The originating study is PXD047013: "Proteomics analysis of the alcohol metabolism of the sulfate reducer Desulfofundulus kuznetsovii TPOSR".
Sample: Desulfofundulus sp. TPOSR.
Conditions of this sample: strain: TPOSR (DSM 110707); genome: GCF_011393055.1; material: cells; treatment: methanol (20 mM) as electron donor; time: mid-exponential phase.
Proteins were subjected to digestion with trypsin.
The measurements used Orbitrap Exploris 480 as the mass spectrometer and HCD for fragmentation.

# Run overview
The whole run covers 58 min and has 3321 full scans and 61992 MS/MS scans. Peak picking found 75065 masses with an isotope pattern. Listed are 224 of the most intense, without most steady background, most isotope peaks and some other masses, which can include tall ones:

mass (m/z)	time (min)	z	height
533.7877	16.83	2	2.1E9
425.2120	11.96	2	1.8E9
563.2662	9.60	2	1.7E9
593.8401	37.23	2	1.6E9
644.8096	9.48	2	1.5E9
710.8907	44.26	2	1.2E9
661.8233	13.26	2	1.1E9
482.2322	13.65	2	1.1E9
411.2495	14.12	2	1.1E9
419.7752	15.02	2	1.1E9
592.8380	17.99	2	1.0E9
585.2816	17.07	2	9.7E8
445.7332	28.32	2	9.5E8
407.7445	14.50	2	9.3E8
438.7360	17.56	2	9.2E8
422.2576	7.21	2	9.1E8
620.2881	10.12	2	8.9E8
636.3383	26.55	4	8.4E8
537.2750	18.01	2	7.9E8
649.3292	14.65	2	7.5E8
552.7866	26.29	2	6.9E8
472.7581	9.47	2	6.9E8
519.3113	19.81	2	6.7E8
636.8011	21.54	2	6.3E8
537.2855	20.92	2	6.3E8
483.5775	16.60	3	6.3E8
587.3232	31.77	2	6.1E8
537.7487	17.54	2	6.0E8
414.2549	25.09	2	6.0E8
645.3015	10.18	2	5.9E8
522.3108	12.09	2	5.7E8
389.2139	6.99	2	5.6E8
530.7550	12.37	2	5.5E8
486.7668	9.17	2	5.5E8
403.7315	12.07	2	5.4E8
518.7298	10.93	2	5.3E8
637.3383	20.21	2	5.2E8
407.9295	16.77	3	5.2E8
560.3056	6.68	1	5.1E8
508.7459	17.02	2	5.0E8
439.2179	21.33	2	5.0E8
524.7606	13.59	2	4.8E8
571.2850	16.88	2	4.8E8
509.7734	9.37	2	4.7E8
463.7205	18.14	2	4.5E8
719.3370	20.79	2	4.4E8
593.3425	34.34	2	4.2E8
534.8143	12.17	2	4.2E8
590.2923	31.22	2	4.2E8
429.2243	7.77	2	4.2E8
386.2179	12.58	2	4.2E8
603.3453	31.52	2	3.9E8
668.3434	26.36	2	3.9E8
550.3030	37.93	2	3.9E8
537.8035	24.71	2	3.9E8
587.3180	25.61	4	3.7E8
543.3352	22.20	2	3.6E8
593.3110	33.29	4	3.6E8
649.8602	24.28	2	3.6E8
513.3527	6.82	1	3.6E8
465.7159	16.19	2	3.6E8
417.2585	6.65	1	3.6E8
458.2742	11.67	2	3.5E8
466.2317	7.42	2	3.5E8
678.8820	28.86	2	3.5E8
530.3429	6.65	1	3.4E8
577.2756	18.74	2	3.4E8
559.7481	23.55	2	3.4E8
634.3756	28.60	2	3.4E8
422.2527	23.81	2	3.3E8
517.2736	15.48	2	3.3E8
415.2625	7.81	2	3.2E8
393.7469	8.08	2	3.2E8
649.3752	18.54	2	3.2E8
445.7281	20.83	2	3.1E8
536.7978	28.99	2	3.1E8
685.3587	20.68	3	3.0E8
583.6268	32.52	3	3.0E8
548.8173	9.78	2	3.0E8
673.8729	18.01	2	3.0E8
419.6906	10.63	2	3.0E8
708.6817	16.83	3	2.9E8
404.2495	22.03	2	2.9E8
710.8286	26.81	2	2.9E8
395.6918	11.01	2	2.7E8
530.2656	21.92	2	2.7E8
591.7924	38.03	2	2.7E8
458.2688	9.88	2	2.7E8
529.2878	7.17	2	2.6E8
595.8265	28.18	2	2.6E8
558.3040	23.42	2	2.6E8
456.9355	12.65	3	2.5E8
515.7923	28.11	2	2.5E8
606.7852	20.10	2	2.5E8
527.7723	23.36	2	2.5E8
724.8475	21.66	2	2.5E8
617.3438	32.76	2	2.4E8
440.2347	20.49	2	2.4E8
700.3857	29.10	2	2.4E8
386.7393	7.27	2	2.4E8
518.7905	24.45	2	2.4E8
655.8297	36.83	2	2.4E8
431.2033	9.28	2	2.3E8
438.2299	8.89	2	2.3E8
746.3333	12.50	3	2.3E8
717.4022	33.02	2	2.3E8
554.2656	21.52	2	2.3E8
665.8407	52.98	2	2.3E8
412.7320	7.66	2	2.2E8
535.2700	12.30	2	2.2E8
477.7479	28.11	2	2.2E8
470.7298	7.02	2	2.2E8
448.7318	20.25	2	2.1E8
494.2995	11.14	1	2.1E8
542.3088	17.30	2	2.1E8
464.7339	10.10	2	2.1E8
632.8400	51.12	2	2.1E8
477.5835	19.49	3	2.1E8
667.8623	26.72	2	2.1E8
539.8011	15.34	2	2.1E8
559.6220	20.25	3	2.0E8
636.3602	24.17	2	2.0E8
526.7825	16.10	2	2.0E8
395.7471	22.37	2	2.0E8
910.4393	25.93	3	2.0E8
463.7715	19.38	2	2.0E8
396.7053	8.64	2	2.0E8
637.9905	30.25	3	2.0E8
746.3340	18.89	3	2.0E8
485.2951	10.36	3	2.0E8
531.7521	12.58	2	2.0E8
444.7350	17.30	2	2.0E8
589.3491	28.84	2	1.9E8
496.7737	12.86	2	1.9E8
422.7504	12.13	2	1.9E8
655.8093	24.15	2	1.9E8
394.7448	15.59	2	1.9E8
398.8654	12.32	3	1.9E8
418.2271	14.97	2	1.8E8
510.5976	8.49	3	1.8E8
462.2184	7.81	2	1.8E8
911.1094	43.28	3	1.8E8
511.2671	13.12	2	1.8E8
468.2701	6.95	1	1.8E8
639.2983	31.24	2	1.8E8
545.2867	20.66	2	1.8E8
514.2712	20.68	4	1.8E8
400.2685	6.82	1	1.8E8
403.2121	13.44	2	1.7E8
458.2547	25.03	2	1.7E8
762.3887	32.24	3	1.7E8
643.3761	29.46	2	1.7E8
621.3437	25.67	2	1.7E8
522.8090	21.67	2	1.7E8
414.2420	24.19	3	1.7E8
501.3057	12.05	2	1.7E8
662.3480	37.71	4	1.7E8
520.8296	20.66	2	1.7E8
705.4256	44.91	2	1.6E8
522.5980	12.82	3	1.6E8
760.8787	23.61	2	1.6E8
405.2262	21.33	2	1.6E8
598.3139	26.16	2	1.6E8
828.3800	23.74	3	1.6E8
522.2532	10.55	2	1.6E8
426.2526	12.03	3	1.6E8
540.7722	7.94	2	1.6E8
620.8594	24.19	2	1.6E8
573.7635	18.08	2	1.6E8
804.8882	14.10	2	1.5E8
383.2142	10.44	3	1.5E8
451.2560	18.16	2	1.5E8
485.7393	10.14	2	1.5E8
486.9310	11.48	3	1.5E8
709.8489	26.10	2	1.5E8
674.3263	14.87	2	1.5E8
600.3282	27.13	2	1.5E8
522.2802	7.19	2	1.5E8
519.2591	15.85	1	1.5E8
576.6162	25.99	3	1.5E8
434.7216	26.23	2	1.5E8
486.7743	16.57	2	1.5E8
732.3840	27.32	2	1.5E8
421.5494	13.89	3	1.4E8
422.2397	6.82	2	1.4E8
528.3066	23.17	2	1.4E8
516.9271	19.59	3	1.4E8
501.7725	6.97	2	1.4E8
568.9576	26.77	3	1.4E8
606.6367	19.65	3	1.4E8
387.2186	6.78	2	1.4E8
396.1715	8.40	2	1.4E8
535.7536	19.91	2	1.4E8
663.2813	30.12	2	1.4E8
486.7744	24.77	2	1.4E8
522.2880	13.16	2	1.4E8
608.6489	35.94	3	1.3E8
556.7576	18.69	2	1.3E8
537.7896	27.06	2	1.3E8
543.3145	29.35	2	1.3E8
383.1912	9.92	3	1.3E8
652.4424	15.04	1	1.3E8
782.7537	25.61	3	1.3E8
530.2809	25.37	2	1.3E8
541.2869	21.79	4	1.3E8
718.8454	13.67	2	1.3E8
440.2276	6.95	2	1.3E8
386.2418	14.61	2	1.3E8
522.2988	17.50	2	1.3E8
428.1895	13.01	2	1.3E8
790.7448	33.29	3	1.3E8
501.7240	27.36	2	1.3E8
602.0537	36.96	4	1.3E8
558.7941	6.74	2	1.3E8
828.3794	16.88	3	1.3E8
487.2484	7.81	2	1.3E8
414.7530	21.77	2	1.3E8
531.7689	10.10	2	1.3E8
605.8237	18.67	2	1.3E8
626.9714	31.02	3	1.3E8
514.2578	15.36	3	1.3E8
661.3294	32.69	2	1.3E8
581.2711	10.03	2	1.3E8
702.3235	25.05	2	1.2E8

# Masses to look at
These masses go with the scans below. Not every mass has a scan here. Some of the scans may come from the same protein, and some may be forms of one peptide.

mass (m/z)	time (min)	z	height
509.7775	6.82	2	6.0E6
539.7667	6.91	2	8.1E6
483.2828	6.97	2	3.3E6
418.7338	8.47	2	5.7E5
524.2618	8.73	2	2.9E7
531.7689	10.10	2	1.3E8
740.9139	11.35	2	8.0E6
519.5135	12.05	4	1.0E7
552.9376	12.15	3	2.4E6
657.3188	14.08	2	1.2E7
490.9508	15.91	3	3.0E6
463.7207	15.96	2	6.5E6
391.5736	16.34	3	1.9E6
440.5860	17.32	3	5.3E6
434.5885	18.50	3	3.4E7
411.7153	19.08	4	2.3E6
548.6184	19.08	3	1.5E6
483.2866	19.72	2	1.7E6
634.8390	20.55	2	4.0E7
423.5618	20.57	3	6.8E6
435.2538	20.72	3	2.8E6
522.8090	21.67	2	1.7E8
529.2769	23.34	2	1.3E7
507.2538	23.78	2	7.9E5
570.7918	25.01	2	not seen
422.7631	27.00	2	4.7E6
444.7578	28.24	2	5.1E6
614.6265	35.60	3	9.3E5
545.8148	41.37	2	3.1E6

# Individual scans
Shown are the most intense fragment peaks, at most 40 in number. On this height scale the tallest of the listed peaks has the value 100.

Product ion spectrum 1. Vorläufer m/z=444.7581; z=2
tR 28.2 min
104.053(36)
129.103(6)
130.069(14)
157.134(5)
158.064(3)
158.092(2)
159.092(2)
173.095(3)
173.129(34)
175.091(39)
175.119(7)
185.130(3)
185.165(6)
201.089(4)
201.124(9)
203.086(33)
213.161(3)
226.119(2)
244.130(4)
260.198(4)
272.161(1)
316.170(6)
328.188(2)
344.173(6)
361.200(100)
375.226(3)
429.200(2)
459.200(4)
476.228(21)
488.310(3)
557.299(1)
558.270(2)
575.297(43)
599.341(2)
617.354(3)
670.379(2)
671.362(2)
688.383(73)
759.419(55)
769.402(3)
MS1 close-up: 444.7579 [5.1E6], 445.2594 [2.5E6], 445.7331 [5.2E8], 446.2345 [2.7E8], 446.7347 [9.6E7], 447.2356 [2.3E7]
Matched peaks:
ion	m/z
y2	260.198
y3	375.226
y4	488.310
y5	617.354
b2	201.124
b3	272.161
y5-18	599.341
y6-18	670.379
y6-17	671.362
a2	173.129
int(AELD)	429.200
Possible identities: {"SLAELDKL": "90%"}
Protein: NAD(P)-dependent iron-only hydrogenase iron-sulfur protein (SAMN02745219_01252, A0A1M6EMS8, Desulfofundulus thermosubterraneus)

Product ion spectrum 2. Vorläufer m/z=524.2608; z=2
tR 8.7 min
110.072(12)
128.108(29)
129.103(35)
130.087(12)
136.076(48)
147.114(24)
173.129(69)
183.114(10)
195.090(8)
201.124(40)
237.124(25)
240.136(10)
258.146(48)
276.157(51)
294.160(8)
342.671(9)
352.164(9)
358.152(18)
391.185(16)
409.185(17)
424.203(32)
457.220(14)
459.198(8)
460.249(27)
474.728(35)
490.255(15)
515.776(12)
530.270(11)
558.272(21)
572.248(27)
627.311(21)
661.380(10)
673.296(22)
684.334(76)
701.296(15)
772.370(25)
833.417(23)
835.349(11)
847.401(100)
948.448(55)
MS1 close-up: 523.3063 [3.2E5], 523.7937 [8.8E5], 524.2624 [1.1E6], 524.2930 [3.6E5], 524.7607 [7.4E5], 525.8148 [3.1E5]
Matched peaks:
ion	m/z
y1	147.114
y2	276.157
y3	391.185
y4	490.255
y5	627.311
y6	684.334
y6^2	342.671
y7	847.401
y7^2	424.203
y8	948.448
y8^2	474.728
b2	201.124
b5	558.272
b7	772.370
y1-18	129.103
y1-17	130.087
y2-18	258.146
b2-18	183.114
a2	173.129
int(GH)	195.090
int(GHV)	294.160
int(HVN(+0.98))	352.164
int(YGH)	358.152
int(GHVN(+0.98))	409.185
int(YGHV)	457.220
int(TYGH)	459.198
immonium H	110.072
immonium Y	136.076
Possible identities: {"VTYGHVN(+0.98)EK": "99%"}
Protein: NAD(P)-dependent iron-only hydrogenase iron-sulfur protein (SAMN02745219_01252, A0A1M6EMS8, Desulfofundulus thermosubterraneus)

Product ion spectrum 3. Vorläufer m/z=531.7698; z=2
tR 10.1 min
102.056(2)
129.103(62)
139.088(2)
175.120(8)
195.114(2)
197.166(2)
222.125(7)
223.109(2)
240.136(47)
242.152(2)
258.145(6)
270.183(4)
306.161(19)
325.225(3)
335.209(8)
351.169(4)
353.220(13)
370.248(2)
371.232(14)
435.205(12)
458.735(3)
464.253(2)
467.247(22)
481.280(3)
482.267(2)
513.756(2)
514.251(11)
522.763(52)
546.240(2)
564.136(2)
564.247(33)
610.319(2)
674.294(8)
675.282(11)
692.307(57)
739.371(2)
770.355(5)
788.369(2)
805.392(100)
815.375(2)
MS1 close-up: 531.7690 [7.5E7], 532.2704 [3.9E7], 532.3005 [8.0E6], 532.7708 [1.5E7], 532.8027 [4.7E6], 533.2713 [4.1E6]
Matched peaks:
ion	m/z
y1	175.120
y2	306.161
y3	435.205
y4	564.247
y5	692.307
y6	805.392
y7^2	467.247
b2	258.145
b3	371.232
y4-18	546.240
y5-18	674.294
y5-17	675.282
y6-17	788.369
y7-17^2	458.735
b2-18	240.136
b3-18	353.220
b4-18	481.280
b4-17	482.267
b5-18	610.319
b6-18	739.371
a1	102.056
prec-18^2	522.763
int(LQ)	242.152
int(KLQ)	370.248
Possible identities: {"EKLQEEMR": "99%"}
Protein: NAD(P)-dependent iron-only hydrogenase iron-sulfur protein (SAMN02745219_01252, A0A1M6EMS8, Desulfofundulus thermosubterraneus)

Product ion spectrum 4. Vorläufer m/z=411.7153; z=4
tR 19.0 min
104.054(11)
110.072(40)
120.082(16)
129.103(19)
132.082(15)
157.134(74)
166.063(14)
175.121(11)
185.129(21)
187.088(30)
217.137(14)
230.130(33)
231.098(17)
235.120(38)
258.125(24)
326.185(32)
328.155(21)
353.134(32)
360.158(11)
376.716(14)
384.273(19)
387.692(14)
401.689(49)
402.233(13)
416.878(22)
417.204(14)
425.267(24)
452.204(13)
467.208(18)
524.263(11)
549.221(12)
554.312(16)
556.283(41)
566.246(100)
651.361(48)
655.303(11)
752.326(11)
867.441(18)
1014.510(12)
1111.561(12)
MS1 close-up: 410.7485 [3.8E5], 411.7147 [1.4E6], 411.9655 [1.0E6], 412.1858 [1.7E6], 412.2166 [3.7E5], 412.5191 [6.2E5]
Matched peaks:
ion	m/z
y1	175.121
y3	425.267
y4	554.312
y5	651.361
y5^2	326.185
y6^2	376.716
y7	867.441
y8	1014.510
y9	1111.561
y9^2	556.283
y10^3	416.878
b2	185.129
a2	157.134
int(PH)	235.120
int(TPE)	328.155
int(PFD)	360.158
immonium H	110.072
immonium F	120.082
Possible identities: {"ALNPHPFDTPEHLR": "99%"}
Protein: C_GCAxxG_C_C family probable redox protein (SAMN02745219_02990, A0A1M6KWE7, Desulfofundulus thermosubterraneus)

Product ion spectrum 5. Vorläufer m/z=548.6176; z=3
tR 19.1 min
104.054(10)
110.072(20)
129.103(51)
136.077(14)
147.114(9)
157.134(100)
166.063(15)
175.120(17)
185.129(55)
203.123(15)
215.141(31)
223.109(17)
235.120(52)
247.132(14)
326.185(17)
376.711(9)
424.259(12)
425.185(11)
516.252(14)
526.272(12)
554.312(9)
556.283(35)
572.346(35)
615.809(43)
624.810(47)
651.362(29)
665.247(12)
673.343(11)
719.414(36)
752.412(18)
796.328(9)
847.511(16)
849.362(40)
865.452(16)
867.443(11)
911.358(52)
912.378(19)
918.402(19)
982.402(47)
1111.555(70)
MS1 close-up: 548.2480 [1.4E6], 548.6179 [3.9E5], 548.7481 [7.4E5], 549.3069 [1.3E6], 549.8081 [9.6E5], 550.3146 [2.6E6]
Same neutral mass as scan 4, at another charge and at about the same time. Shared peaks include that scan's y1, y4, y5, y5^2, y6^2, y7, y9 and y9^2.
Matched peaks:
ion	m/z
y1	175.120
y4	554.312
y5	651.362
y5^2	326.185
y6	752.412
y6^2	376.711
y7	867.443
y9	1111.555
y9^2	556.283
y10^2	624.810
y11^2	673.343
b2	185.129
y10-18^2	615.809
b5-17	516.252
a2	157.134
int(PH)	235.120
immonium H	110.072
Possible identities: {"ALNPHPFDTPEHLR": "99%"}
Protein: C_GCAxxG_C_C family probable redox protein (SAMN02745219_02990, A0A1M6KWE7, Desulfofundulus thermosubterraneus)

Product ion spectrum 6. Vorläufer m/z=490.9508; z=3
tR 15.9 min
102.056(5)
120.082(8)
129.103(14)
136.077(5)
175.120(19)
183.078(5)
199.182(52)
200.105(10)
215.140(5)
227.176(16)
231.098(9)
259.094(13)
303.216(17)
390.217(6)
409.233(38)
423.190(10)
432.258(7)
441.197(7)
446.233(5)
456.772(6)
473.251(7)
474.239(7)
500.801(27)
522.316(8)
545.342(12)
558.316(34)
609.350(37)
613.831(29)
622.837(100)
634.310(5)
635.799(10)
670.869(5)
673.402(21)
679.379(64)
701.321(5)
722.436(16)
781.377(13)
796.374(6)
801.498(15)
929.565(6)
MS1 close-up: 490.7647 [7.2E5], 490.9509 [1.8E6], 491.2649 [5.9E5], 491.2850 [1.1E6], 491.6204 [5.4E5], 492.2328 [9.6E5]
Matched peaks:
ion	m/z
y1	175.120
y2	303.216
y3	432.258
y4	545.342
y5	673.402
y6	801.498
y7	929.565
y8^2	500.801
y9^2	558.316
y10^2	622.837
y11^2	679.379
b2	227.176
y7-17^2	456.772
y10-18^2	613.831
y11-17^2	670.869
a2	199.182
int(AQ)	200.105
immonium E	102.056
Possible identities: {"LLEDAQKQLEKR": "99%"}
Protein: ATPase (SAMN02745219_02880, A0A1M6KGH9, Desulfofundulus thermosubterraneus)

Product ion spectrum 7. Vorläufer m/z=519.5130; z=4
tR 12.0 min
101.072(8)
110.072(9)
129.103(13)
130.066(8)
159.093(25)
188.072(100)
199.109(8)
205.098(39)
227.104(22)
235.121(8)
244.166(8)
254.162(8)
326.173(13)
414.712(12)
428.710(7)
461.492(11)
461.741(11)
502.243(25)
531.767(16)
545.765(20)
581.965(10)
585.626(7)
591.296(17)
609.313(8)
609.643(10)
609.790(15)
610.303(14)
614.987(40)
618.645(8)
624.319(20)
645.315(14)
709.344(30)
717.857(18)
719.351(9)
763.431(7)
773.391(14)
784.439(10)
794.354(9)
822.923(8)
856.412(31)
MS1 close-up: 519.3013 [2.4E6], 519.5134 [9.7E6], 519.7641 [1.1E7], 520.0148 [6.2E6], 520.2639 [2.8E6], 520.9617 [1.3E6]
Matched peaks:
ion	m/z
y1	205.098
b6	719.351
b7	856.412
b7^2	428.710
b9^2	545.765
b10^2	609.790
b11^2	645.315
b12^2	709.344
b13^2	773.391
b15^3	591.296
b16^3	624.319
int(PEV)	326.173
immonium Q	101.072
immonium H	110.072
immonium W	159.093
Possible identities: {"VYRGENHPHQAQKPEVW": "99%"}
Protein: Large ribosomal subunit protein uL13 (rplM, A0A1M6GB11, Desulfofundulus thermosubterraneus)

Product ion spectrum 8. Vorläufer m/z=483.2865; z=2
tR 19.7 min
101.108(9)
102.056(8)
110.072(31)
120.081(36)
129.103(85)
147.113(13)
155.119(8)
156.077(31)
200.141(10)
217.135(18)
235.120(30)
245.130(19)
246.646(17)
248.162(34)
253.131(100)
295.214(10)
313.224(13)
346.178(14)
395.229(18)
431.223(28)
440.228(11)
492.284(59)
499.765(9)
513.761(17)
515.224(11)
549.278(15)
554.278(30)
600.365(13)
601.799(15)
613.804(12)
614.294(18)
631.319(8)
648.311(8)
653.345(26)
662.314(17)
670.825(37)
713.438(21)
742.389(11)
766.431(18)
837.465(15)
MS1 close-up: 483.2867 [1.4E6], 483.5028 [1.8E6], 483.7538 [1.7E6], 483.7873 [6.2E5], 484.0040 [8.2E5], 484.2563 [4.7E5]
Matched peaks:
ion	m/z
y1	156.077
y2	253.131
y5	554.278
y6	653.345
y7	766.431
y8	837.465
b2	200.141
b3	313.224
b7	713.438
y2-18	235.120
b3-18	295.214
a1	101.108
immonium H	110.072
Possible identities: {"KAIVGMLPH": "99%"}
Protein: Large ribosomal subunit protein uL13 (rplM, A0A1M6GB11, Desulfofundulus thermosubterraneus)

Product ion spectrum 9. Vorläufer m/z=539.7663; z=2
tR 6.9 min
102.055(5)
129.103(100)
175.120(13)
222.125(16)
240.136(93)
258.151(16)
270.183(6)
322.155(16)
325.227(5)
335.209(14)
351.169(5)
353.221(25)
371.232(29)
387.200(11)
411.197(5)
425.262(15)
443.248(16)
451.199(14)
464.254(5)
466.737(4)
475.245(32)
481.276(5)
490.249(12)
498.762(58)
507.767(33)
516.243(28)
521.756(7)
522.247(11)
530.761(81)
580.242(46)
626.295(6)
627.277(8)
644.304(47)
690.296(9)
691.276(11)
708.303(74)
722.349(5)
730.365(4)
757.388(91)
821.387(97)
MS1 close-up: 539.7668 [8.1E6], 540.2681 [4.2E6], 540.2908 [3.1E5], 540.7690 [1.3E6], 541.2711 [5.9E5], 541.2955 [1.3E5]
Relative to scan 3, the neutral mass is about 15.99 Da heavier. Shared peaks include that scan's b3 and y1. Shifted by that mass: that scan's y2 to 322.155, y3 to 451.199, y4 to 580.242, y5 to 708.303, y6 to 821.387.
Matched peaks:
ion	m/z
y1	175.120
y2	322.155
y3	451.199
y4	580.242
y5	708.303
y6	821.387
y6^2	411.197
y7^2	475.245
b3	371.232
y3-64	387.200
y4-64	516.243
y5-64	644.304
y5-18	690.296
y5-17	691.276
y6-64	757.388
y7-64^2	443.248
y7-17^2	466.737
b2-18	240.136
b3-18	353.221
b4-18	481.276
a1	102.055
prec-64^2	507.767
prec-18^2	530.761
Possible identities: {"EKLQEEM(+15.99)R": "99%"}
Protein: NAD(P)-dependent iron-only hydrogenase iron-sulfur protein (SAMN02745219_01252, A0A1M6EMS8, Desulfofundulus thermosubterraneus)

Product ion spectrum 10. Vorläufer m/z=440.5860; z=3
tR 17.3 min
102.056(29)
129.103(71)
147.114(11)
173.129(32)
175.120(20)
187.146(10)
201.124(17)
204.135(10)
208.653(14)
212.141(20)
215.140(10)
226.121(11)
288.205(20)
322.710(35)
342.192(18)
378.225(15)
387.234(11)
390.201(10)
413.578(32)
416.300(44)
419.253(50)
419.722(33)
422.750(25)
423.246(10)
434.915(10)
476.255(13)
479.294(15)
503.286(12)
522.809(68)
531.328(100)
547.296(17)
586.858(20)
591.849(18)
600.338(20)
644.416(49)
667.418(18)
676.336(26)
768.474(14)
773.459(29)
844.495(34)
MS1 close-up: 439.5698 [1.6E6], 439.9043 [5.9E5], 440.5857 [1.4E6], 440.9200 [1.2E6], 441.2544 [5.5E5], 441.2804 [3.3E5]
Matched peaks:
ion	m/z
y1	175.120
y2	288.205
y3	416.300
y3^2	208.653
y4	531.328
y5	644.416
y5^2	322.710
y6	773.459
y6^2	387.234
y7	844.495
y7^2	422.750
y8^2	479.294
y9^2	522.809
y10^2	586.858
b4	476.255
b5	547.296
b6	676.336
y6-18^2	378.225
b2-64	212.141
prec-64^3	419.253
prec-17^3	434.915
int(SL-28)	173.129
int(SL)	201.124
immonium E	102.056
Possible identities: {"M(+15.99)KSLAELDKLR": "99%"}
Protein: NAD(P)-dependent iron-only hydrogenase iron-sulfur protein (SAMN02745219_01252, A0A1M6EMS8, Desulfofundulus thermosubterraneus)

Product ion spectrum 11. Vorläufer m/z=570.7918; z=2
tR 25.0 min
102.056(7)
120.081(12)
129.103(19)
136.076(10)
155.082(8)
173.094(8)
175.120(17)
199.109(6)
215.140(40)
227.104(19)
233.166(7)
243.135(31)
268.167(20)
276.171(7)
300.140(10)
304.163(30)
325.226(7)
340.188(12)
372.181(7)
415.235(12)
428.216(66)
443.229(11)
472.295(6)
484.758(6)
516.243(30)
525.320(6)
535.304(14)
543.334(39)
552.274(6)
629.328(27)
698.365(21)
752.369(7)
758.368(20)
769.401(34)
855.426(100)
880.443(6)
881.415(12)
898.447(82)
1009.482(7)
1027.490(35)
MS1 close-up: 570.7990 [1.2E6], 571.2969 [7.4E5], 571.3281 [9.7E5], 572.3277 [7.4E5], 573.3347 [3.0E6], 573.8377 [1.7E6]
Matched peaks:
ion	m/z
y1	175.120
y4	535.304
y5	698.365
y6	769.401
y7	898.447
y8	1027.490
b2	243.135
b3	372.181
y6-17	752.369
y7-18	880.443
y7-17	881.415
y8-18	1009.482
a2	215.140
immonium E	102.056
immonium F	120.081
immonium Y	136.076
Possible identities: {"IEEAYNFVR": "99%"}
Protein: a variant or close relative of Small ribosomal subunit protein uS2 (rpsB, A0A6N7IQY3, Desulfofundulus thermobenzoicus)

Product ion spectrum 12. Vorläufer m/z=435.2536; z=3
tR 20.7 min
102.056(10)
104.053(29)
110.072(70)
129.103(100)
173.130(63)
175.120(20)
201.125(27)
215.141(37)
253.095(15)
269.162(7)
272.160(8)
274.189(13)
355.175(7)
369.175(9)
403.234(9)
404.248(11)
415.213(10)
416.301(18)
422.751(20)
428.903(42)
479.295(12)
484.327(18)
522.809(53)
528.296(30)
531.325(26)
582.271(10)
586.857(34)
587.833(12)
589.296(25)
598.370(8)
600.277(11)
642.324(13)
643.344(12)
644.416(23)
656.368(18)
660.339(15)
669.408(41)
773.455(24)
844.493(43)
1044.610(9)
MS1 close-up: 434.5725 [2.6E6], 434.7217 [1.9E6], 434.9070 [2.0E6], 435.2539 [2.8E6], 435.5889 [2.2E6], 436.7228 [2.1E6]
Relative to scan 10, this peptide measures about 16.00 Da lighter. Shared peaks include that scan's y4, y5, y6, y7, y7^2, y8^2, y9^2 and y10^2. Shifted by that mass: that scan's b6 to 660.339.
Matched peaks:
ion	m/z
y1	175.120
y3	416.301
y4	531.325
y5	644.416
y6	773.455
y7	844.493
y7^2	422.751
y8^2	479.295
y9	1044.610
y9^2	522.809
y10^2	586.857
b6	660.339
int(SLA)	272.160
immonium E	102.056
immonium M	104.053
Possible identities: {"MKSLAELDKLR": "99%"}
Protein: NAD(P)-dependent iron-only hydrogenase iron-sulfur protein (SAMN02745219_01252, A0A1M6EMS8, Desulfofundulus thermosubterraneus)

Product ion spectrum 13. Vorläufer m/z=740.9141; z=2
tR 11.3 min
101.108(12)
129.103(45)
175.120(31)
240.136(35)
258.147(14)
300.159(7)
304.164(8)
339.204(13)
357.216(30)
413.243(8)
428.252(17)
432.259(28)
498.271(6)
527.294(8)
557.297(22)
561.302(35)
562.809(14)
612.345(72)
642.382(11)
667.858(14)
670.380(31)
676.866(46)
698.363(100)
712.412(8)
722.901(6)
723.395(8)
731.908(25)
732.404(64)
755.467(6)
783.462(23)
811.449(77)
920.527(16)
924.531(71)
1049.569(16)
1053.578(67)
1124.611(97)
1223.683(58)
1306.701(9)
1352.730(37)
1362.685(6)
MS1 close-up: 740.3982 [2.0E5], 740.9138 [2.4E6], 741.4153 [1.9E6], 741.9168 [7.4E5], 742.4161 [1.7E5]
Matched peaks:
ion	m/z
y1	175.120
y2	304.164
y3	432.259
y4	561.302
y5	698.363
y6	811.449
y7	924.531
y8	1053.578
y8^2	527.294
y9	1124.611
y9^2	562.809
y10	1223.683
y10^2	612.345
y11	1352.730
y11^2	676.866
b2	258.147
b3	357.216
b4	428.252
b5	557.297
b6	670.380
b7	783.462
b8	920.527
b9	1049.569
b11	1306.701
y11-18^2	667.858
b2-18	240.136
b3-18	339.204
a1	101.108
a6	642.382
a7	755.467
prec-18^2	731.908
prec-17^2	732.404
int(EVA)	300.159
int(VAEL)	413.243
Possible identities: {"KEVAELLHEKER": "99%"}
Protein: Small ribosomal subunit protein uS2 (rpsB, A0A6N7IQY3, Desulfofundulus thermobenzoicus)

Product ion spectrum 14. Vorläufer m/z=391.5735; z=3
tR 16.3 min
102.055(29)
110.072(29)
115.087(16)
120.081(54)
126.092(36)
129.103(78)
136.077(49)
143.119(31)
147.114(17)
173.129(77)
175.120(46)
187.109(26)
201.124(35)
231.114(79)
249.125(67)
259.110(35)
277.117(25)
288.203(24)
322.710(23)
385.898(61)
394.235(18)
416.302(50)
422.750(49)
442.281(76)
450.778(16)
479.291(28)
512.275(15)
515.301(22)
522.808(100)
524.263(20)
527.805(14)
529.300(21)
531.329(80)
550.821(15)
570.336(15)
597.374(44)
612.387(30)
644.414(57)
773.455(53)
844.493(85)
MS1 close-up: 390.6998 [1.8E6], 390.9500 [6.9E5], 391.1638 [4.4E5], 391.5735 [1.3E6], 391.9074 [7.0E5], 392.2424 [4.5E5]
Relative to scan 12, this peptide measures about 131.04 Da lighter. Shared peaks include scan 12's y3, y4, y5, y6, y7, y7^2, y8^2 and y9^2. Shifted by that mass: that scan's b6 to 529.300 (b5 here).
Matched peaks:
ion	m/z
y1	175.120
y2	288.203
y3	416.302
y4	531.329
y5	644.414
y5^2	322.710
y6	773.455
y7	844.493
y7^2	422.750
y8^2	479.291
y9^2	522.808
b5	529.300
b5-17	512.275
prec-17^3	385.898
int(SL-28)	173.129
int(SL)	201.124
immonium E	102.055
Possible identities: {"KSLAELDKLR": "99%"}
Protein: NAD(P)-dependent iron-only hydrogenase iron-sulfur protein (SAMN02745219_01252, A0A1M6EMS8, Desulfofundulus thermosubterraneus)

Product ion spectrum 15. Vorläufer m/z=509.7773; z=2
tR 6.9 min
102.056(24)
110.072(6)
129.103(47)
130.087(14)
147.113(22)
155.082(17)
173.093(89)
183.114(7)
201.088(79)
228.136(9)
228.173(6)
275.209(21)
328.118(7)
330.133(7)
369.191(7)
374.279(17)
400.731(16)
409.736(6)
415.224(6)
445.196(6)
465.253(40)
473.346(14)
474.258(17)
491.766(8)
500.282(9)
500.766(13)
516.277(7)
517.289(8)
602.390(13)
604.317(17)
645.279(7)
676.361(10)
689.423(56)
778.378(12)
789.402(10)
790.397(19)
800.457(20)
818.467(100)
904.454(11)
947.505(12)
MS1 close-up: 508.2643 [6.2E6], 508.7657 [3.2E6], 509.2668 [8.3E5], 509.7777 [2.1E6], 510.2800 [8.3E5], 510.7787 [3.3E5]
Matched peaks:
ion	m/z
y1	147.113
y2	275.209
y3	374.279
y4	473.346
y5	602.390
y6	689.423
y7	818.467
y7^2	409.736
y8	947.505
y8^2	474.258
b2	201.088
b3	330.133
b6	645.279
y1-18	129.103
y1-17	130.087
y7-18	800.457
y7-18^2	400.731
y8-18^2	465.253
a2	173.093
prec-18^2	500.766
int(VK)	228.173
int(SEVV)	415.224
int(ESEV)	445.196
immonium E	102.056
Possible identities: {"AEESEVVKK": "99%"}
Protein: ATPase (SAMN02745219_02880, A0A1M6KGH9, Desulfofundulus thermosubterraneus)

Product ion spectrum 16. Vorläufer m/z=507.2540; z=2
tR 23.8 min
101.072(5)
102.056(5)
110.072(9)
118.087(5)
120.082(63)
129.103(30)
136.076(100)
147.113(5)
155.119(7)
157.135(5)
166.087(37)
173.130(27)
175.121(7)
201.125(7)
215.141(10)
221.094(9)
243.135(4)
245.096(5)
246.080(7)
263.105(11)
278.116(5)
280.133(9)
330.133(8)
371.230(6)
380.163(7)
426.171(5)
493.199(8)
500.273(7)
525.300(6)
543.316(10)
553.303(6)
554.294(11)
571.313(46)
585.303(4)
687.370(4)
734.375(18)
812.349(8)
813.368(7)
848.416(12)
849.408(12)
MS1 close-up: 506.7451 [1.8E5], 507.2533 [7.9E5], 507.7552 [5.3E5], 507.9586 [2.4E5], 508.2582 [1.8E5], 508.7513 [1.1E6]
Matched peaks:
ion	m/z
y1	166.087
y2	280.133
b3	371.230
b4	500.273
b5	571.313
b6	734.375
b7	848.416
y2-17	263.105
y3-17	426.171
b5-18	553.303
a5	543.316
int(IE-28)	215.141
int(IE)	243.135
int(YN)	278.116
int(EEA)	330.133
immonium E	102.056
immonium F	120.082
immonium Y	136.076
Possible identities: {"KIEEAYNF": "98%"}
Protein: a variant or close relative of Small ribosomal subunit protein uS2 (rpsB, A0A6N7IQY3, Desulfofundulus thermobenzoicus)

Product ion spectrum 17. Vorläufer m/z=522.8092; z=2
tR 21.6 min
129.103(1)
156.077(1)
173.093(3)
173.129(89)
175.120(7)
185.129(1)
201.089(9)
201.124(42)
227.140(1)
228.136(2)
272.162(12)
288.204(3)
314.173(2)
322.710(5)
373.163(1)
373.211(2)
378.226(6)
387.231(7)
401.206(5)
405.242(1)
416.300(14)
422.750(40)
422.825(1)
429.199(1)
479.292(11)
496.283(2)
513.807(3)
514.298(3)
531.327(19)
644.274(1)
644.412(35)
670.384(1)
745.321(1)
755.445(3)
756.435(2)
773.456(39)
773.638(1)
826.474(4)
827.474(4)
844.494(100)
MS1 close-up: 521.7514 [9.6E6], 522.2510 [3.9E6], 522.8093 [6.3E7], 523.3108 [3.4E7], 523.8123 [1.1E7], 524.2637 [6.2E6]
Relative to scan 14, this peptide measures about 128.09 Da lighter. Recurring here: that scan's y3, y4, y5, y5^2, y6, y7, y7^2 and y8^2. Shifted by that mass: that scan's b5 to 401.206 (b4 here).
Matched peaks:
ion	m/z
y1	175.120
y2	288.204
y3	416.300
y4	531.327
y5	644.412
y5^2	322.710
y6	773.456
y6^2	387.231
y7	844.494
y7^2	422.750
y8^2	479.292
b2	201.124
b3	272.162
b4	401.206
y6-18	755.445
y6-17	756.435
y6-18^2	378.226
y7-17	827.474
b5-18	496.283
a2	173.129
a4	373.211
prec-18^2	513.807
prec-17^2	514.298
int(AE-28)	173.093
int(LA)	185.129
int(AE)	201.089
int(LAE)	314.173
int(AELD)	429.199
Possible identities: {"SLAELDKLR": "99%"}
Protein: NAD(P)-dependent iron-only hydrogenase iron-sulfur protein (SAMN02745219_01252, A0A1M6EMS8, Desulfofundulus thermosubterraneus)

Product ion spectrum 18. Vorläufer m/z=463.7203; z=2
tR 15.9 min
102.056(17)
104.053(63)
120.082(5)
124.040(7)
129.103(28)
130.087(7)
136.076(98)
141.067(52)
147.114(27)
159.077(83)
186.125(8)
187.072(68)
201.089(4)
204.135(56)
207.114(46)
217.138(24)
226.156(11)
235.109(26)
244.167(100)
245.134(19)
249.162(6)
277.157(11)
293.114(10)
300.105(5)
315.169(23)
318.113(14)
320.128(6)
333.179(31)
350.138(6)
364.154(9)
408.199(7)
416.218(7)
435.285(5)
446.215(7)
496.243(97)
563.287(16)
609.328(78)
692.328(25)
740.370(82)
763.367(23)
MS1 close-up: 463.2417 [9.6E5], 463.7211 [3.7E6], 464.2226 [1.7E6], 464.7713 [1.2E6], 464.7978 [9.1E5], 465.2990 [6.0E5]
Matched peaks:
ion	m/z
y1	147.114
y2	204.135
y3	333.179
y4	496.243
y5	609.328
y6	740.370
b2	187.072
b3	318.113
y1-18	129.103
y1-17	130.087
y2-18	186.125
y3-18	315.169
b3-18	300.105
a2	159.077
int(ML-28)	217.138
int(ML)	245.134
int(LY-28)	249.162
int(LY)	277.157
int(YE)	293.114
int(YEG)	350.138
int(MLY)	408.199
immonium E	102.056
immonium M	104.053
immonium Y	136.076
Possible identities: {"GEMLYEGK": "99%"}
Protein: Phosphoribosylaminoimidazole-succinocarboxamide synthase (purC, A0A1M6IVI9, Desulfofundulus thermosubterraneus)

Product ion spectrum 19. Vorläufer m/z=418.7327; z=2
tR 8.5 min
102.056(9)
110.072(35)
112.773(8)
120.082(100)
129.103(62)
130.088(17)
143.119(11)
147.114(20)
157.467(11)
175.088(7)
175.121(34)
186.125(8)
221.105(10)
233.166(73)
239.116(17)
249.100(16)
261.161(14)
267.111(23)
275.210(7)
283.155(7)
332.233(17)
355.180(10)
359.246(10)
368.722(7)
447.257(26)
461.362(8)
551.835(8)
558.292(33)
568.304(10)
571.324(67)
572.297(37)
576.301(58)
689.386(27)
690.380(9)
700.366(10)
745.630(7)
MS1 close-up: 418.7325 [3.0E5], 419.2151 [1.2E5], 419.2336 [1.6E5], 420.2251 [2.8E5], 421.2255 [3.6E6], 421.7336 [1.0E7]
Matched peaks:
ion	m/z
y1	147.114
y2	275.210
y3	332.233
y4	447.257
y5	576.301
y6	689.386
b2	261.161
y1-18	129.103
y1-17	130.088
y5-18	558.292
a2	233.166
int(GK)	186.125
immonium E	102.056
immonium F	120.082
Possible identities: {"FLEDGKK": "99%"}
Protein: Large ribosomal subunit protein uL24 (rplX, A0A1M6G8N8, Desulfofundulus thermosubterraneus)

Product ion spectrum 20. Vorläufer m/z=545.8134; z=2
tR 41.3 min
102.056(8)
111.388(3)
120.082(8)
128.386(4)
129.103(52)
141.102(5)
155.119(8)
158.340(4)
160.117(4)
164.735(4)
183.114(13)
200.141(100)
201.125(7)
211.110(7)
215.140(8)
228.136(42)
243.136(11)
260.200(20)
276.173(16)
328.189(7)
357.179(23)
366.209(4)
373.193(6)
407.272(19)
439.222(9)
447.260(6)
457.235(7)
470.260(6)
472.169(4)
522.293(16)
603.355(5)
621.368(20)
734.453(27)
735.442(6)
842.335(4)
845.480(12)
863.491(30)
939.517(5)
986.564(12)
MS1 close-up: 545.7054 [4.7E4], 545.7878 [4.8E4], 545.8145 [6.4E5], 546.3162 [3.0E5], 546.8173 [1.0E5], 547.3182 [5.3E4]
Matched peaks:
ion	m/z
y2	260.200
y3	407.272
y4	522.293
y5	621.368
y6	734.453
y7	863.491
b2	228.136
b3	357.179
b4	470.260
y5-18	603.355
y7-18	845.480
b2-17	211.110
a2	200.141
int(LE-28)	215.140
int(LE)	243.136
int(FK)	276.173
int(LVD)	328.189
int(ELVD)	457.235
immonium E	102.056
immonium F	120.082
Possible identities: {"NLELVDFKL": "99%"}
Protein: Phosphoribosylaminoimidazole-succinocarboxamide synthase (purC, A0A1M6IVI9, Desulfofundulus thermosubterraneus)

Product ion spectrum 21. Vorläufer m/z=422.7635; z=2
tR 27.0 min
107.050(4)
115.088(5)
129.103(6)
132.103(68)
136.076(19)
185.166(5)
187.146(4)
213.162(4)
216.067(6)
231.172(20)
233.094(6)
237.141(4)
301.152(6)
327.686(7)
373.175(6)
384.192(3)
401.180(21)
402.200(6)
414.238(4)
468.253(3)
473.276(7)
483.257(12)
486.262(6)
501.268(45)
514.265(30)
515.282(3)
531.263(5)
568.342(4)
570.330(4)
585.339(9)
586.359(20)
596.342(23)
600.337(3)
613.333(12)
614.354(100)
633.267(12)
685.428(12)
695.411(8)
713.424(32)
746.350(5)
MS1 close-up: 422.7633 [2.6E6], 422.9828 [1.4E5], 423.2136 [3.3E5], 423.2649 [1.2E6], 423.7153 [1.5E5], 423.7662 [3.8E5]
Matched peaks:
ion	m/z
y1	132.103
y2	231.172
b3	301.152
b4	402.200
b5	501.268
b6	614.354
b7	713.424
y2-18	213.162
b4-18	384.192
b5-18	483.257
b6-18	596.342
b7-18	695.411
a5	473.276
a6	586.359
a7	685.428
int(GDTV)	373.175
Possible identities: {"KGDTVLVL": "90%", "KGDTVLVI": "5%"}
The sequence fits with Ile and with Leu.
Protein: Large ribosomal subunit protein uL24 (rplX, A0A1M6G8N8, Desulfofundulus thermosubterraneus)

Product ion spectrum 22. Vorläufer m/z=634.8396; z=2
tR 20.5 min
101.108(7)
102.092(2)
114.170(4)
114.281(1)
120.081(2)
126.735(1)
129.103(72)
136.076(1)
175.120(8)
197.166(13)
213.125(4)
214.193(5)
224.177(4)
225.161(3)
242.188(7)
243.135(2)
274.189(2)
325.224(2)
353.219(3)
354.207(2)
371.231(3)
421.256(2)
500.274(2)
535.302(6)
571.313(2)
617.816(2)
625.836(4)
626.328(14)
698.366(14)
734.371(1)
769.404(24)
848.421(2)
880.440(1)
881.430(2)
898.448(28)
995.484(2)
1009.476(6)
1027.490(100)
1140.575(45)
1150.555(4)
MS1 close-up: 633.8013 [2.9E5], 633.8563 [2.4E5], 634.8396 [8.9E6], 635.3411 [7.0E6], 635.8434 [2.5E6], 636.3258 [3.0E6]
Relative to scan 11, the neutral mass is about 128.10 Da heavier. Recurring here: scan 11's y1, y4, y5, y6, y7 and y8. Shifted by that mass: that scan's b2 to 371.231 (b3 here), b3 to 500.274 (b4 here).
Matched peaks:
ion	m/z
y1	175.120
y2	274.189
y3	421.256
y4	535.302
y5	698.366
y6	769.404
y7	898.448
y8	1027.490
y9	1140.575
b2	242.188
b3	371.231
b4	500.274
b5	571.313
b6	734.371
b7	848.421
b8	995.484
y7-18	880.440
y8-18	1009.476
b2-18	224.177
b2-17	225.161
b3-18	353.219
b3-17	354.207
a1	101.108
a2	214.193
prec-18^2	625.836
prec-17^2	626.328
int(IE)	243.135
immonium F	120.081
immonium Y	136.076
Possible identities: {"KIEEAYNFVR": "99%"}
Protein: a variant or close relative of Small ribosomal subunit protein uS2 (rpsB, A0A6N7IQY3, Desulfofundulus thermobenzoicus)

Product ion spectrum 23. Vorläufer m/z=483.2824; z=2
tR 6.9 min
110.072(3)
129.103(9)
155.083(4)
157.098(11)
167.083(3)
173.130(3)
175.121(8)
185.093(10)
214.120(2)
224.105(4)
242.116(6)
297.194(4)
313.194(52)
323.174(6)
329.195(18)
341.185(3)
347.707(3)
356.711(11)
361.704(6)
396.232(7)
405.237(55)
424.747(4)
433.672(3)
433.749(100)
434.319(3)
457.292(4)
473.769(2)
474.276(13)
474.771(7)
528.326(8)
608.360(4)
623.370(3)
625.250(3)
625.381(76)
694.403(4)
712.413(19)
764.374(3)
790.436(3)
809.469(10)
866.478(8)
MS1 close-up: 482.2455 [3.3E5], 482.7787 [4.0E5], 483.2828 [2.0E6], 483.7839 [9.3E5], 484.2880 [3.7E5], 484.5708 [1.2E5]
Matched peaks:
ion	m/z
y1	175.121
y3	329.195
y4	457.292
y5	528.326
y6	625.381
y6^2	313.194
y7	712.413
y7^2	356.711
y8	809.469
y8^2	405.237
y9^2	433.749
b2	157.098
b4	341.185
y6-17	608.360
y7-18	694.403
y7-18^2	347.707
y8-18^2	396.232
y9-18^2	424.747
b4-18	323.174
a2	129.103
prec-18^2	474.276
prec-17^2	474.771
int(GP)	155.083
int(PS-18)	167.083
int(PS)	185.093
int(GPS-18)	224.105
int(GPS)	242.116
int(PAK)	297.194
Possible identities: {"VGPSPAKPGR": "99%"}
Protein: Fumarate hydratase subunit beta (SAMN02745219_00423, A0A1M6BK65, Desulfofundulus thermosubterraneus)

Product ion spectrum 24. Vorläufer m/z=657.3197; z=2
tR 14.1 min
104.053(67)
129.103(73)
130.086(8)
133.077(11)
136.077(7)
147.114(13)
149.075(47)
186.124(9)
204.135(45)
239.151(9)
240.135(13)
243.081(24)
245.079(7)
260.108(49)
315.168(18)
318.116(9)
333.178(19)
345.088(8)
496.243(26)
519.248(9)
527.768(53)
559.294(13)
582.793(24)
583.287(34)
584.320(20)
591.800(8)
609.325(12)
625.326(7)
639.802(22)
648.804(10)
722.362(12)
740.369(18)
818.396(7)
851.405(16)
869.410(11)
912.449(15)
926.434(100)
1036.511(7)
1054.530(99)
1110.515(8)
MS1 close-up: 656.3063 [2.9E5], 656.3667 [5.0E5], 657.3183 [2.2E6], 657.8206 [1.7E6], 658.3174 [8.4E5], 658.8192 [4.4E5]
Relative to scan 18, the neutral mass is about 387.20 Da heavier. Shared peaks include scan 18's y1, y2, y3, y4, y5 and y6.
Matched peaks:
ion	m/z
y1	147.114
y2	204.135
y3	333.178
y4	496.243
y5	609.325
y6	740.369
y7	869.410
y8	926.434
y9	1054.530
y9^2	527.768
y10^2	591.800
b2	260.108
b7	818.396
y1-18	129.103
y1-17	130.086
y2-18	186.124
y3-18	315.168
y6-18	722.362
y7-18	851.405
y9-18	1036.511
y10-18^2	582.793
y10-17^2	583.287
b2-17	243.081
prec-17^2	648.804
int(GEM)	318.116
immonium M	104.053
immonium Y	136.077
Possible identities: {"MQKGEMLYEGK": "99%"}
Protein: Phosphoribosylaminoimidazole-succinocarboxamide synthase (purC, A0A1M6IVI9, Desulfofundulus thermosubterraneus)

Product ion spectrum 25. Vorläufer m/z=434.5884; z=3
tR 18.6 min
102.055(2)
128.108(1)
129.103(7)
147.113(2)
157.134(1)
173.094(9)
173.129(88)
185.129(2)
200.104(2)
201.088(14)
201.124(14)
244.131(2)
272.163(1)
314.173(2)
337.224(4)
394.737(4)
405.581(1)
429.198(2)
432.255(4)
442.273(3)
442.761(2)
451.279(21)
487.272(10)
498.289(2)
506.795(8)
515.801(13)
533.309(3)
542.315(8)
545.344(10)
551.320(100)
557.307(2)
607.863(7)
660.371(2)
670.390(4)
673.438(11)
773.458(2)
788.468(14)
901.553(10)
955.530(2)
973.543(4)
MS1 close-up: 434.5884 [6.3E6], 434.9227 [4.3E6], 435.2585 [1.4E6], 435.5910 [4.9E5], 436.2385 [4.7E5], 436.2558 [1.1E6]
Relative to scan 17, this peptide measures about 257.14 Da heavier. Shared peaks include that scan's b2 and b3. Shifted by that mass: scan 17's y1 to 432.255 (y3 here), y2 to 545.344 (y4 here), y3 to 673.438 (y5 here), y4 to 788.468 (y6 here), y5 to 901.553 (y7 here).
Matched peaks:
ion	m/z
y1	147.113
y3	432.255
y4	545.344
y5	673.438
y5^2	337.224
y6	788.468
y6^2	394.737
y7	901.553
y7^2	451.279
y8^2	515.801
y9^2	551.320
y10^2	607.863
b2	201.124
b3	272.163
y1-18	129.103
y7-18^2	442.273
y8-18^2	506.795
y9-18^2	542.315
a2	173.129
int(LA-28)	157.134
int(AE-28)	173.094
int(LA)	185.129
int(AE)	201.088
int(DK)	244.131
int(LAE)	314.173
int(AELD)	429.198
immonium E	102.055
Possible identities: {"SLAELDKLREK": "99%"}
Protein: NAD(P)-dependent iron-only hydrogenase iron-sulfur protein (SAMN02745219_01252, A0A1M6EMS8, Desulfofundulus thermosubterraneus)

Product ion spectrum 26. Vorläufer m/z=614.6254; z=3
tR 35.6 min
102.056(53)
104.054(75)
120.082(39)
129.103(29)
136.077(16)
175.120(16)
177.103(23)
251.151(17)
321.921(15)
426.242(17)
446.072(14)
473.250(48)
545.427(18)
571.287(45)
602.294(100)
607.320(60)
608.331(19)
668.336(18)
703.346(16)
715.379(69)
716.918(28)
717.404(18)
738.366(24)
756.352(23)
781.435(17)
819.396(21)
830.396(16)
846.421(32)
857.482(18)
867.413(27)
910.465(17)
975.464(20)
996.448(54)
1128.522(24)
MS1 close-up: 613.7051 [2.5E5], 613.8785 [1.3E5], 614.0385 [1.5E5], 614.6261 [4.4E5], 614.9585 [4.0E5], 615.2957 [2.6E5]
Matched peaks:
ion	m/z
y1	175.120
y4	473.250
y5	602.294
y6	715.379
y7	846.421
y8	975.464
b2	251.151
b5	607.320
b6	738.366
b7	867.413
b8	996.448
immonium E	102.056
immonium M	104.054
Possible identities: {"HILNEMEEMIENSPR": "99%"}
Protein: ATPase (SAMN02745219_02880, A0A1M6KGH9, Desulfofundulus thermosubterraneus)

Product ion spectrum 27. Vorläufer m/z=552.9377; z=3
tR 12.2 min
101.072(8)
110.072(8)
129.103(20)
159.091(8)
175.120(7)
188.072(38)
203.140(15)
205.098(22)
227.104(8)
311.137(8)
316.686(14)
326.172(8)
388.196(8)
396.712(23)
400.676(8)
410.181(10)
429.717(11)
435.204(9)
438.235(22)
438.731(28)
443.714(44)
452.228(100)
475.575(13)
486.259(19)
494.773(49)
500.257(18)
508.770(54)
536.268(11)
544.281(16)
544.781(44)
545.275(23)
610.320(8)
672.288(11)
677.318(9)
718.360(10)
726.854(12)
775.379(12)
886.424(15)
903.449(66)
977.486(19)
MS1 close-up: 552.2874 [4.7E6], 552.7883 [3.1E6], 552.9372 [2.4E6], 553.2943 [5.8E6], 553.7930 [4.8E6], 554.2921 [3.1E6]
Matched peaks:
ion	m/z
y1	205.098
y10^2	610.320
b6	672.288
b7^2	400.676
b12^2	677.318
b13^2	726.854
immonium Q	101.072
immonium H	110.072
immonium W	159.091
Possible identities: {"GENHPHQAQKPEVW": "90%"}
Protein: Large ribosomal subunit protein uL13 (rplM, A0A1M6GB11, Desulfofundulus thermosubterraneus)

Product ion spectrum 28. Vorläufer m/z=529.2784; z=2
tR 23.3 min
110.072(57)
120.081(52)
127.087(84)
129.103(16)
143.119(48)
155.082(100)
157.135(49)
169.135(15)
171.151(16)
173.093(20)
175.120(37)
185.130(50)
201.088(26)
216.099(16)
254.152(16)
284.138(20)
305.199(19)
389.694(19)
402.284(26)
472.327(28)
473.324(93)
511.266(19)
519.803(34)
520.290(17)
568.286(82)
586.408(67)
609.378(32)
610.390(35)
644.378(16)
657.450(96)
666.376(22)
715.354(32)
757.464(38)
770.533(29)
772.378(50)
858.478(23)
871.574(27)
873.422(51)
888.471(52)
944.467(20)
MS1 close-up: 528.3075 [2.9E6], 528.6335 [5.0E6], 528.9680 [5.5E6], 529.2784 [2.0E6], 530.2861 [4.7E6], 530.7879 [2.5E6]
Matched peaks:
ion	m/z
y3	284.138
y6	511.266
y7	568.286
y8	715.354
y9	772.378
y10	873.422
y11	944.467
b2	185.130
a2	157.135
immonium H	110.072
immonium F	120.081
Possible identities: {"LATGFGGGLGHA": "99%"}
Protein: C_GCAxxG_C_C family probable redox protein (SAMN02745219_02990, A0A1M6KWE7, Desulfofundulus thermosubterraneus)

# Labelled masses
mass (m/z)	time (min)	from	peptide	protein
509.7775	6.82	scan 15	AEESEVVKK	ATPase (A0A1M6KGH9)
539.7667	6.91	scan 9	EKLQEEM(+15.99)R	NAD(P)-dependent iron-only hydrogenase iron-sulfur protein (A0A1M6EMS8)
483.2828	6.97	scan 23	VGPSPAKPGR	Fumarate hydratase subunit beta (A0A1M6BK65)
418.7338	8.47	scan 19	FLEDGKK	rplX
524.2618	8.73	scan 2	VTYGHVN(+0.98)EK	NAD(P)-dependent iron-only hydrogenase iron-sulfur protein (A0A1M6EMS8)
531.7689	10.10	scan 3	EKLQEEMR	NAD(P)-dependent iron-only hydrogenase iron-sulfur protein (A0A1M6EMS8)
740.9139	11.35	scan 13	KEVAELLHEKER	rpsB
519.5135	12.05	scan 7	VYRGENHPHQAQKPEVW	rplM
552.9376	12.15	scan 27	GENHPHQAQKPEVW	rplM
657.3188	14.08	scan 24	MQKGEMLYEGK	purC
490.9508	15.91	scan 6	LLEDAQKQLEKR	ATPase (A0A1M6KGH9)
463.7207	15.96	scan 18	GEMLYEGK	purC
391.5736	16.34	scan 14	KSLAELDKLR	NAD(P)-dependent iron-only hydrogenase iron-sulfur protein (A0A1M6EMS8)
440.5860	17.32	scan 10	M(+15.99)KSLAELDKLR	NAD(P)-dependent iron-only hydrogenase iron-sulfur protein (A0A1M6EMS8)
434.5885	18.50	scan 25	SLAELDKLREK	NAD(P)-dependent iron-only hydrogenase iron-sulfur protein (A0A1M6EMS8)
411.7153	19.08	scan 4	ALNPHPFDTPEHLR	C_GCAxxG_C_C family probable redox protein (A0A1M6KWE7)
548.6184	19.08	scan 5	ALNPHPFDTPEHLR	C_GCAxxG_C_C family probable redox protein (A0A1M6KWE7)
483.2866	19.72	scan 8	KAIVGMLPH	rplM
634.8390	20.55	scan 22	KIEEAYNFVR	a variant or close relative of rpsB
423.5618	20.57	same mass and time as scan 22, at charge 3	KIEEAYNFVR	a variant or close relative of rpsB
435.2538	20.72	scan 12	MKSLAELDKLR	NAD(P)-dependent iron-only hydrogenase iron-sulfur protein (A0A1M6EMS8)
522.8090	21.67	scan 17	SLAELDKLR	NAD(P)-dependent iron-only hydrogenase iron-sulfur protein (A0A1M6EMS8)
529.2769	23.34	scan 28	LATGFGGGLGHA	C_GCAxxG_C_C family probable redox protein (A0A1M6KWE7)
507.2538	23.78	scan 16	KIEEAYNF	a variant or close relative of rpsB
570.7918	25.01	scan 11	IEEAYNFVR	a variant or close relative of rpsB
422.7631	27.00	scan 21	KGDTVLVL	rplX
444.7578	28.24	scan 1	SLAELDKL	NAD(P)-dependent iron-only hydrogenase iron-sulfur protein (A0A1M6EMS8)
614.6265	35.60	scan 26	HILNEMEEMIENSPR	ATPase (A0A1M6KGH9)
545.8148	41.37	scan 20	NLELVDFKL	purC

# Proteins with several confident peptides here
- Scans 1, 2, 3, 9, 10, 12, 14, 17 and 25: 7 peptides of NAD(P)-dependent iron-only hydrogenase iron-sulfur protein (SAMN02745219_01252, A0A1M6EMS8, Desulfofundulus thermosubterraneus). These scans cover residues 1-19 and 88-96 of its 118 residues.
- Scans 4, 5 and 28: 2 peptides of C_GCAxxG_C_C family probable redox protein (SAMN02745219_02990, A0A1M6KWE7, Desulfofundulus thermosubterraneus). These scans cover residues 46-57 and 109-122 of its 145 residues.
- Scans 6, 15 and 26: 3 peptides of ATPase (SAMN02745219_02880, A0A1M6KGH9, Desulfofundulus thermosubterraneus). These scans cover residues 5-19 and 72-92 of its 160 residues.
- Scans 7, 8 and 27: 3 peptides of Large ribosomal subunit protein uL13 (rplM, A0A1M6GB11, Desulfofundulus thermosubterraneus). These scans cover residues 104-112 and 125-141 of its 143 residues.
- Scans 11, 13, 16 and 22: 4 peptides of Small ribosomal subunit protein uS2 (rpsB, A0A6N7IQY3, Desulfofundulus thermobenzoicus) or of its close relatives.
- Scans 18, 20 and 24: 3 peptides of Phosphoribosylaminoimidazole-succinocarboxamide synthase (purC, A0A1M6IVI9, Desulfofundulus thermosubterraneus). These scans cover residues 1-11 and 170-178 of its 234 residues.
- Scans 19 and 21: 2 peptides of Large ribosomal subunit protein uL24 (rplX, A0A1M6G8N8, Desulfofundulus thermosubterraneus). These scans cover residues 8-15 and 88-94 of its 106 residues.